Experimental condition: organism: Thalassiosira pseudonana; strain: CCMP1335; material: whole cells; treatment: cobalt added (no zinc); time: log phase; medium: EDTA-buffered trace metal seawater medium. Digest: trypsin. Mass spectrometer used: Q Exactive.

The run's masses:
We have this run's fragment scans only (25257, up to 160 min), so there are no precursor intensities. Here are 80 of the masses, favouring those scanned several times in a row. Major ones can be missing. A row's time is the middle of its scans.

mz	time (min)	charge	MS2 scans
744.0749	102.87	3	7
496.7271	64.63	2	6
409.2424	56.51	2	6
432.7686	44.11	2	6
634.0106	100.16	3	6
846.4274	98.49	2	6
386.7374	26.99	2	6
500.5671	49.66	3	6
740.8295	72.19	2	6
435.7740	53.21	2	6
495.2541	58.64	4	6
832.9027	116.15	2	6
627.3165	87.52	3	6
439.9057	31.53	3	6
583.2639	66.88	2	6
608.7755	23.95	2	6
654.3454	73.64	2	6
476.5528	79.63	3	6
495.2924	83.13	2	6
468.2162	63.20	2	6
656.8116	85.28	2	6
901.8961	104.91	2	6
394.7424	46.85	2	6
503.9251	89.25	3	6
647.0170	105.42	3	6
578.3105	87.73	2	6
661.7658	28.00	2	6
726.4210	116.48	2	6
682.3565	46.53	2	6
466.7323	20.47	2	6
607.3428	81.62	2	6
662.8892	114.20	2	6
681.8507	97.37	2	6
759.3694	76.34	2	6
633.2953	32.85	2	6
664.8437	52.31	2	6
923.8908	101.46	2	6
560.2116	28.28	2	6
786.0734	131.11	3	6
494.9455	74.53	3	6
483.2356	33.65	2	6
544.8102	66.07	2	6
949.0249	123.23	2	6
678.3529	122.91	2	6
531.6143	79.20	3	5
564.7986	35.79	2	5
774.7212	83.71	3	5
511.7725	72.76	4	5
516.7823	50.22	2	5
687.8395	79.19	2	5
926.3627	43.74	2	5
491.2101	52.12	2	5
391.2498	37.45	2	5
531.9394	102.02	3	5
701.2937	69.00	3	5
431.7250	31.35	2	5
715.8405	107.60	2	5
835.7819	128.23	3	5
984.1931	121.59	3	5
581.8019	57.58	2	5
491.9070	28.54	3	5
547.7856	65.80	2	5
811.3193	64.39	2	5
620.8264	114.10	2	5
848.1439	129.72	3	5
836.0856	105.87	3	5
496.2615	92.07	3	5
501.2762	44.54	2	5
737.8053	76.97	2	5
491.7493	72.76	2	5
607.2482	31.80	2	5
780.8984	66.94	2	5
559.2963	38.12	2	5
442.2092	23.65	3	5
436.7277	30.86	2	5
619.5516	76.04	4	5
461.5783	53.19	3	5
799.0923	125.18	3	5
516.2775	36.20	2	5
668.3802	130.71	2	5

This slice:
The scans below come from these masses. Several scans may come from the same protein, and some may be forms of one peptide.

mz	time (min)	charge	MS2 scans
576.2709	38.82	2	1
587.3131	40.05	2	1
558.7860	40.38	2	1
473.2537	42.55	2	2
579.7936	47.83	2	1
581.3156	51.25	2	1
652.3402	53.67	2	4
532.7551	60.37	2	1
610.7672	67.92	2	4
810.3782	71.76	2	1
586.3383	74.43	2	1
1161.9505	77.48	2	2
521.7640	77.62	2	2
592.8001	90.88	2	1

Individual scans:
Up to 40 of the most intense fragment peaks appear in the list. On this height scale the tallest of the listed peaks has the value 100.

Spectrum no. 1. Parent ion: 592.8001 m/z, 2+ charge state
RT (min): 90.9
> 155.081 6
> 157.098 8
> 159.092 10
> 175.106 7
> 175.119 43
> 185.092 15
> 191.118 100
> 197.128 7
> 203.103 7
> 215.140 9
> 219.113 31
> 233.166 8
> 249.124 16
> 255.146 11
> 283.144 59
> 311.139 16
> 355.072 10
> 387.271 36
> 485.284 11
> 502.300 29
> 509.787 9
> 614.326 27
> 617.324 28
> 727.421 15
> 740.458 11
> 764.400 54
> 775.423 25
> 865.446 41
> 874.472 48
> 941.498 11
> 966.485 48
Peak assignments: {"175.119": "y1", "387.271": "y3", "502.300": "y4", "617.324": "y5", "764.400": "y6", "865.446": "y7", "966.485": "y8", "219.113": "b2", "191.118": "a2", "175.106": "internal TT-CO", "185.092": "internal TT-H2O", "203.103": "internal TT", "249.124": "internal FT"}
Best candidate: AFTTFDDVLR, probability 50%; else AFTTFDDVIR, probability 50%
From: Ion transport domain-containing protein (THAPSDRAFT_25101, B8LCD0, Thalassiosira pseudonana)

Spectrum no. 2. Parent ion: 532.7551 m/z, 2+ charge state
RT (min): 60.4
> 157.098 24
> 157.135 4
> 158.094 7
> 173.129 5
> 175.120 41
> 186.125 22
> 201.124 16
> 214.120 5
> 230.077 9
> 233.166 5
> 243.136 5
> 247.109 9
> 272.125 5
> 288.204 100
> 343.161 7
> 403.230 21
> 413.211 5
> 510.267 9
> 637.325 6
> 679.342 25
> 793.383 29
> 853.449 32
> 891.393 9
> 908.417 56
Peak assignments: {"175.120": "y1", "288.204": "y2", "403.230": "y3", "679.342": "y5", "793.383": "y6", "908.417": "y7", "157.098": "b2", "272.125": "b3", "158.094": "y1-NH3", "891.393": "y7-NH3", "230.077": "internal DN"}
Best candidate: GVDNFEDIR, probability 99%
From: Rubredoxin-like domain-containing protein (THAPSDRAFT_24876, B8CCJ3, Thalassiosira pseudonana)

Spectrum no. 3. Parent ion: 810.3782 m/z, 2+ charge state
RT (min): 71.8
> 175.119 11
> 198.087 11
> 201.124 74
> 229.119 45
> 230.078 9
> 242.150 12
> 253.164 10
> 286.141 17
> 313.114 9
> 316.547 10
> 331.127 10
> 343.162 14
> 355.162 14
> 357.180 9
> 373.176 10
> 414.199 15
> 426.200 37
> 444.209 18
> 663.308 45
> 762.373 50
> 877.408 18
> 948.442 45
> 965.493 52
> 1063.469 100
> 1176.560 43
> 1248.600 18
Peak assignments: {"175.119": "y1", "663.308": "y6", "762.373": "y7", "877.408": "y8", "948.442": "y9", "1063.469": "y10", "1176.560": "y11", "229.119": "b2", "286.141": "b3", "373.176": "b4", "444.209": "b5", "355.162": "b4-H2O", "426.200": "b5-H2O", "201.124": "a2"}
Best candidate: DIGSAIDADVSSANER, probability 99%
From: ABC transporter protein (THAPSDRAFT_264421, B8CDY3, Thalassiosira pseudonana)

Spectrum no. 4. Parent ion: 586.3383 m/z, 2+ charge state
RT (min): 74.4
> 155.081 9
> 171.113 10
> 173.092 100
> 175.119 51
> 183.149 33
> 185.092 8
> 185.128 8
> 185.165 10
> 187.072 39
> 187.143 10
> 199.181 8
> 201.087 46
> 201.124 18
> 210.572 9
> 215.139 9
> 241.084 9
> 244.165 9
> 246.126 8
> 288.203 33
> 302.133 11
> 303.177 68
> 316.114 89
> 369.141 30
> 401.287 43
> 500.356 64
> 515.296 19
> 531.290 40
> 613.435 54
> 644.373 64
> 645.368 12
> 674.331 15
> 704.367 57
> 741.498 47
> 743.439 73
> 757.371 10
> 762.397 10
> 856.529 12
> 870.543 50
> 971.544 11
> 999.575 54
Peak assignments: {"175.119": "y1", "288.203": "y2", "401.287": "y3", "500.356": "y4", "613.435": "y5", "741.498": "y6", "870.543": "y7", "999.575": "y8", "173.092": "b2", "302.133": "b3", "155.081": "b2-H2O", "201.087": "internal AE"}
Best candidate: TAEEQLVLIR, probability 99%
From: Nucleoprotein TPR/MLP1-2 domain-containing protein (THAPSDRAFT_25687, B8CF96, Thalassiosira pseudonana)

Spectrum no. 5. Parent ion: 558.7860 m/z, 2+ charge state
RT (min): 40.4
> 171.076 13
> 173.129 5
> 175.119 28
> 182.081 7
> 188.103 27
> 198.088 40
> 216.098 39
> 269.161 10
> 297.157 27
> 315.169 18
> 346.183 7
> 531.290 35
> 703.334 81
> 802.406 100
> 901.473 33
Peak assignments: {"175.119": "y1", "531.290": "y4", "703.334": "y6", "802.406": "y7", "901.473": "y8", "216.098": "b2", "315.169": "b3", "198.088": "b2-H2O", "297.157": "b3-H2O", "188.103": "a2"}
Best candidate: NTVVGDENLR, probability 99%
From: ABC transporter protein (THAPSDRAFT_264421, B8CDY3, Thalassiosira pseudonana)

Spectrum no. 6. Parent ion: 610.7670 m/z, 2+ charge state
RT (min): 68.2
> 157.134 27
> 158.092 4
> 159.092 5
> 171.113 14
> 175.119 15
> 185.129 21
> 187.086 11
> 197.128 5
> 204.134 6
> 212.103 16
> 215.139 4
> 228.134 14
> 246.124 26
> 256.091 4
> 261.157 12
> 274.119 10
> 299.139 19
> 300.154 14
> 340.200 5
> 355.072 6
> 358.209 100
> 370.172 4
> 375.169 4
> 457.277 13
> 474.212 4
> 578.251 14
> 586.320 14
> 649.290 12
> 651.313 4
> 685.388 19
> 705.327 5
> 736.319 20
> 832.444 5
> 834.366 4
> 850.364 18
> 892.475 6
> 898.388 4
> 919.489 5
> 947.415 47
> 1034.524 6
Peak assignments: {"175.119": "y1", "578.251": "y4", "649.290": "y5", "736.319": "y6", "850.364": "y7", "947.415": "y8", "474.212": "y8²⁺", "274.119": "b2", "158.092": "y1-NH3", "246.124": "a2", "370.172": "internal PNSA", "159.092": "W immonium"}
Best candidate: SWPNSAWC(cam)GR, probability 99%
From: Chitin-binding type-3 domain-containing protein (THAPSDRAFT_bd1880, B8LEM7, Thalassiosira pseudonana)
Looks chimeric with: LADSFVEVPGGK/2 at m/z 609.82, with b2 185.129, y2 204.134, y3 261.157, b3 300.154, y4 358.209, y5 457.277, y6 586.320, y7 685.388, y9 919.489

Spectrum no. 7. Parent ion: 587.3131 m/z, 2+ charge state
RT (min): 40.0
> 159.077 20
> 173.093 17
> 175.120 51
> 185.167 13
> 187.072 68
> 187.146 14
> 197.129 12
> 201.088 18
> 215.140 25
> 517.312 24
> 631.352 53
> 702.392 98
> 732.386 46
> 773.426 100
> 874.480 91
Peak assignments: {"175.120": "y1", "517.312": "y5", "631.352": "y6", "702.392": "y7", "773.426": "y8", "874.480": "y9", "187.072": "b2", "159.077": "a2", "173.093": "internal TA", "187.146": "internal LT-CO", "197.129": "internal LT-H2O", "215.140": "internal LT"}
Best candidate: GELTAANATVAR, probability 99%
From: Nucleoprotein TPR/MLP1-2 domain-containing protein (THAPSDRAFT_25687, B8CF96, Thalassiosira pseudonana)

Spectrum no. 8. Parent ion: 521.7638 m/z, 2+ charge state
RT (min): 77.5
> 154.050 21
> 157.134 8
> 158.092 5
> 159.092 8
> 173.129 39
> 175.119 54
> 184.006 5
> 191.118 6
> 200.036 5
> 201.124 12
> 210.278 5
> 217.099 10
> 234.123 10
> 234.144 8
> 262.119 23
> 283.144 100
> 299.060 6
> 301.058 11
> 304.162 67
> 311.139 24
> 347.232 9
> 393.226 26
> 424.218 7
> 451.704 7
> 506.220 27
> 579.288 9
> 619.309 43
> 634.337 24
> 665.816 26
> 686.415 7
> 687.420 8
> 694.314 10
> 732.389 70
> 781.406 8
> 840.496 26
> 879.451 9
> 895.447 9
Peak assignments: {"175.119": "y1", "304.162": "y2", "506.220": "y4", "619.309": "y5", "732.389": "y6", "879.451": "y7", "311.139": "b2", "424.218": "b3", "158.092": "y1-NH3", "283.144": "a2", "173.129": "internal LS-CO", "201.124": "internal LS"}
Best candidate: YFLLSDER, probability 99%
From: MIR domain-containing protein (THAPSDRAFT_30971, B8BQW2, Thalassiosira pseudonana)

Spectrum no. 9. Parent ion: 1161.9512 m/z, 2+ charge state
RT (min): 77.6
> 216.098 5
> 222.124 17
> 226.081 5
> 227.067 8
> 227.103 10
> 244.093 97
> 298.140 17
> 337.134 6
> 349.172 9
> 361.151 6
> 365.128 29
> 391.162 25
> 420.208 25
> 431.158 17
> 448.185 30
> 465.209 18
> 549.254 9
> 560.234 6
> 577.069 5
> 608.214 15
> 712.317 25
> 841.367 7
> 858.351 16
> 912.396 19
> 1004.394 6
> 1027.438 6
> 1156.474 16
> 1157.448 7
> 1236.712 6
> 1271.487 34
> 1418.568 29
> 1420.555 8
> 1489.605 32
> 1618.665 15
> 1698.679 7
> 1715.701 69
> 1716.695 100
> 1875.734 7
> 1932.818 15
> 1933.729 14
Peak assignments: {"349.172": "y3", "420.208": "y4", "549.254": "y5", "712.317": "y6", "841.367": "y7", "912.396": "y8", "1027.438": "y9", "1156.474": "y10", "1271.487": "y11", "1418.568": "y12", "1489.605": "y13", "1618.665": "y14", "1715.701": "y15", "858.351": "y15²⁺", "1875.734": "y16", "244.093": "b2", "391.162": "b3", "448.185": "b4", "608.214": "b5", "1698.679": "y15-NH3", "226.081": "b2-H2O", "227.067": "b2-NH3", "431.158": "b4-NH3", "216.098": "a2", "227.103": "internal PE", "298.140": "internal PEA", "365.128": "internal FGC(cam)", "560.234": "internal PEAFD", "1716.695": "y15 13C"}
Best candidate: DQFGC(cam)PEAFDEDAEYEASDK, probability 99%
From: Chitin-binding type-3 domain-containing protein (THAPSDRAFT_bd1880, B8LEM7, Thalassiosira pseudonana)

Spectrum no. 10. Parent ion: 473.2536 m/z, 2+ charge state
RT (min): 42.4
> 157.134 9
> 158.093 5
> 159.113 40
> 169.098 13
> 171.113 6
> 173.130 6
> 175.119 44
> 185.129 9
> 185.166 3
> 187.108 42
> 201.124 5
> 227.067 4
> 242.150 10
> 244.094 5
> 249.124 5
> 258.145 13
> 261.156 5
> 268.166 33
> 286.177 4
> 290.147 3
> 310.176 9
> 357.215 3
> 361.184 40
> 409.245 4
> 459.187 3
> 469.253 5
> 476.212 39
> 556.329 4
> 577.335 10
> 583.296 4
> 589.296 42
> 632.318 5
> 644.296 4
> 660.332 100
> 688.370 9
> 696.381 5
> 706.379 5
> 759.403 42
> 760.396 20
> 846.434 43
Peak assignments: {"175.119": "y1", "290.147": "y2", "361.184": "y3", "476.212": "y4", "589.296": "y5", "660.332": "y6", "759.403": "y7", "846.434": "y8", "187.108": "b2", "286.177": "b3", "357.215": "b4", "158.093": "y1-NH3", "459.187": "y4-NH3", "169.098": "b2-H2O", "268.166": "b3-H2O", "159.113": "a2", "157.134": "internal AI-CO", "171.113": "internal VA", "185.129": "internal AI", "258.145": "internal SVA"}
Best candidate: VSVAIDADR, probability 99%
From: Chitin-binding type-3 domain-containing protein (THAPSDRAFT_bd1880, B8LEM7, Thalassiosira pseudonana)

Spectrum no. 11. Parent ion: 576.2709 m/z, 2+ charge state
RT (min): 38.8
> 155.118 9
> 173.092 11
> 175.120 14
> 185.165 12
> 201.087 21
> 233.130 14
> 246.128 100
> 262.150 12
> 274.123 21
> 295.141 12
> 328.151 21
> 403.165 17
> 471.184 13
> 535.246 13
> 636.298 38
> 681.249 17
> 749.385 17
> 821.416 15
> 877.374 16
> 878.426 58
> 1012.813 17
Peak assignments: {"175.120": "y1", "262.150": "y2", "535.246": "y5", "636.298": "y6", "749.385": "y7", "878.426": "y8", "274.123": "b2", "403.165": "b3", "246.128": "a2"}
Best candidate: C(cam)IEITSGESR, probability 99%
From: Protein kinase domain-containing protein (THAPSDRAFT_36835, B8CA28, Thalassiosira pseudonana)

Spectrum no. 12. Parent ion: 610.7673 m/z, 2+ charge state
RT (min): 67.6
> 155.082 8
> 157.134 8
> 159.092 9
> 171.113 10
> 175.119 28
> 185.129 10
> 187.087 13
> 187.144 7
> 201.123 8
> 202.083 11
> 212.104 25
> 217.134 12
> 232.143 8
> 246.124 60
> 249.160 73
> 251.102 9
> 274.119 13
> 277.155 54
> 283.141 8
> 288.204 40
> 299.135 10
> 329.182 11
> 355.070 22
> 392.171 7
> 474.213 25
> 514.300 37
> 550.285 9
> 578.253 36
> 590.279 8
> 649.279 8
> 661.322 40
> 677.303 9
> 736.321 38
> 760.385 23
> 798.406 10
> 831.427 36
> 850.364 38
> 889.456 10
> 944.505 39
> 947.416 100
The same precursor as scan 6. The peaks in common include scan 6's b2, y1, y4, y6, y7, y8 and y8²⁺.
Peak assignments: {"175.119": "y1", "232.143": "y2", "392.171": "y3", "578.253": "y4", "736.321": "y6", "850.364": "y7", "947.416": "y8", "474.213": "y8²⁺", "274.119": "b2", "246.124": "a2", "299.135": "internal PNS", "159.092": "W immonium"}
Best candidate: SWPNSAWC(cam)GR, probability 99%
From: Chitin-binding type-3 domain-containing protein (THAPSDRAFT_bd1880, B8LEM7, Thalassiosira pseudonana)

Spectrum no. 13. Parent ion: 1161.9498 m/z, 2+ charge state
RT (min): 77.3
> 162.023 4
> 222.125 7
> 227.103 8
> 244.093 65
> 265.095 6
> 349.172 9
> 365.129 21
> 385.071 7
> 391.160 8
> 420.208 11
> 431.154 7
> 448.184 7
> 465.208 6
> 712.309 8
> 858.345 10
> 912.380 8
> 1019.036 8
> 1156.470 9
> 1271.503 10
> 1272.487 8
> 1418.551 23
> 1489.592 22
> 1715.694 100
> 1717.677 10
Same precursor as scan 9 and at about the same time. Recurring here: scan 9's y6, y8, y10, y11, y12, y13, y15 and y15²⁺.
Peak assignments: {"349.172": "y3", "420.208": "y4", "712.309": "y6", "912.380": "y8", "1156.470": "y10", "1271.503": "y11", "1418.551": "y12", "1489.592": "y13", "1715.694": "y15", "858.345": "y15²⁺", "244.093": "b2", "391.160": "b3", "448.184": "b4", "431.154": "b4-NH3", "227.103": "internal PE", "365.129": "internal FGC(cam)"}
Best candidate: DQFGC(cam)PEAFDEDAEYEASDK, probability 99%
From: Chitin-binding type-3 domain-containing protein (THAPSDRAFT_bd1880, B8LEM7, Thalassiosira pseudonana)

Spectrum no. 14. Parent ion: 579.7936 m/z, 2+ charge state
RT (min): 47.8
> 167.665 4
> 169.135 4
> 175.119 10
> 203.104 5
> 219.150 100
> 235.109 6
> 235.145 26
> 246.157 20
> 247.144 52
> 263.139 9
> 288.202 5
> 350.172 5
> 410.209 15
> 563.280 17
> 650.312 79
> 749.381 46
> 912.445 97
Peak assignments: {"175.119": "y1", "246.157": "y2", "563.280": "y5", "650.312": "y6", "749.381": "y7", "912.445": "y8", "247.144": "b2", "410.209": "b3", "219.150": "a2", "235.145": "internal VY-CO", "263.139": "internal VY", "350.172": "internal YVS"}
Best candidate: FVYVSSTEAR, probability 99%
From: Chitinase (CHT1_1, B8CGB2, Thalassiosira pseudonana)

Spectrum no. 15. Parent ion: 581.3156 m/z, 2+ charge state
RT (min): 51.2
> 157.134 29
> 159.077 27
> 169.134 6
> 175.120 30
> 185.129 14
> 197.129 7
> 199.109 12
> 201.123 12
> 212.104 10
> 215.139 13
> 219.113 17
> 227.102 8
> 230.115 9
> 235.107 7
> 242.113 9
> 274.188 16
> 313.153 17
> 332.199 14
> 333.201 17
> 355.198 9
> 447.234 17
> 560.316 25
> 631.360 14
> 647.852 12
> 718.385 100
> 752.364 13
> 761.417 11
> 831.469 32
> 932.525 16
Peak assignments: {"175.120": "y1", "447.234": "y4", "560.316": "y5", "631.360": "y6", "718.385": "y7", "831.469": "y8", "932.525": "y9", "159.077": "b2", "230.115": "b3", "212.104": "b3-H2O", "313.153": "b4-H2O", "157.134": "internal AL-CO", "185.129": "internal AL", "197.129": "internal TL-H2O", "201.123": "internal LS", "215.139": "internal TL"}
Best candidate: ASATLSALSGQR, probability 99%
From: 2,4-dienoyl-CoA reductase [(3E)-enoyl-CoA-producing] (THAPSDRAFT_35810, B8C746, Thalassiosira pseudonana)

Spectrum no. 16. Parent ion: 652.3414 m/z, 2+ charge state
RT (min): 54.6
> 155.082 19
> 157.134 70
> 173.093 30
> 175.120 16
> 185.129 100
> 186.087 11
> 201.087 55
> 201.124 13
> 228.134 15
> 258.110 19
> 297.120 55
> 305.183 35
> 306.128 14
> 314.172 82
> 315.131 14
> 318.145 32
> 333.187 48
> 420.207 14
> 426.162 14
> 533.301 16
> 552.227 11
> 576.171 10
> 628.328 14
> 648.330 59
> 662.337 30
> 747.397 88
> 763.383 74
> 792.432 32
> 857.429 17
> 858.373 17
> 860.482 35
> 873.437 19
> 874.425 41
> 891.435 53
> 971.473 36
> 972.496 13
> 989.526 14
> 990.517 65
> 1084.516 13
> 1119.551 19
Peak assignments: {"305.183": "y3", "420.207": "y4", "533.301": "y5", "662.337": "y6", "763.383": "y7", "891.435": "y8", "990.517": "y9", "1119.551": "y10", "185.129": "b2", "314.172": "b3", "201.124": "y2-NH3", "873.437": "y8-H2O", "874.425": "y8-NH3", "972.496": "y9-H2O", "157.134": "a2", "173.093": "internal AE-CO", "201.087": "internal AE", "228.134": "internal VQ"}
Best candidate: LAEVQTELDSAK, probability 99%
From: Nucleoprotein TPR/MLP1-2 domain-containing protein (THAPSDRAFT_25687, B8CF96, Thalassiosira pseudonana)

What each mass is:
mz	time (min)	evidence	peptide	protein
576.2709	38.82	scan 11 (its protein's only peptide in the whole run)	C(cam)IEITSGESR	Protein kinase domain-containing protein (B8CA28) (rests on one peptide)
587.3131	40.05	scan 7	GELTAANATVAR	Nucleoprotein TPR/MLP1-2 domain-containing protein (B8CF96)
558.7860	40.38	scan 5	NTVVGDENLR	ABC transporter protein (B8CDY3)
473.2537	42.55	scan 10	VSVAIDADR	Chitin-binding type-3 domain-containing protein (B8LEM7)
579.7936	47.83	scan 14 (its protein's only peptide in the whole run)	FVYVSSTEAR	Chitinase (B8CGB2) (rests on one peptide)
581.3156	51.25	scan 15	ASATLSALSGQR	2,4-dienoyl-CoA reductase [(3E)-enoyl-CoA-producing] (B8C746)
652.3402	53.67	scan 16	LAEVQTELDSAK	Nucleoprotein TPR/MLP1-2 domain-containing protein (B8CF96)
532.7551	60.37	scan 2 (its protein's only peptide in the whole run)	GVDNFEDIR	Rubredoxin-like domain-containing protein (B8CCJ3) (rests on one peptide)
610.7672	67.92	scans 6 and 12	SWPNSAWC(cam)GR	Chitin-binding type-3 domain-containing protein (B8LEM7)
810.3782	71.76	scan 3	DIGSAIDADVSSANER	ABC transporter protein (B8CDY3)
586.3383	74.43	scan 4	TAEEQLVLIR	Nucleoprotein TPR/MLP1-2 domain-containing protein (B8CF96)
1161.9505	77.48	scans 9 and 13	DQFGC(cam)PEAFDEDAEYEASDK	Chitin-binding type-3 domain-containing protein (B8LEM7)
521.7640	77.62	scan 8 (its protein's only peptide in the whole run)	YFLLSDER	MIR domain-containing protein (B8BQW2) (rests on one peptide)
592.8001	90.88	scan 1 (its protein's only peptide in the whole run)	AFTTFDDVLR (I or L uncertain)	Ion transport domain-containing protein (B8LCD0) (rests on one peptide)

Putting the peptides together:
- Scans 3 and 5: 2 peptides of ABC transporter protein (THAPSDRAFT_264421, B8CDY3, Thalassiosira pseudonana). These scans cover residues 142-151 and 928-943 of its 1165 residues.
- Scans 4, 7 and 16: 3 peptides of Nucleoprotein TPR/MLP1-2 domain-containing protein (THAPSDRAFT_25687, B8CF96, Thalassiosira pseudonana). These scans cover residues 915-926, 1476-1485 and 1502-1513 of its 2232 residues.
- Scans 6, 9, 10, 12 and 13: 3 peptides of Chitin-binding type-3 domain-containing protein (THAPSDRAFT_bd1880, B8LEM7, Thalassiosira pseudonana). These scans cover residues 224-233, 290-298 and 349-368 of its 591 residues.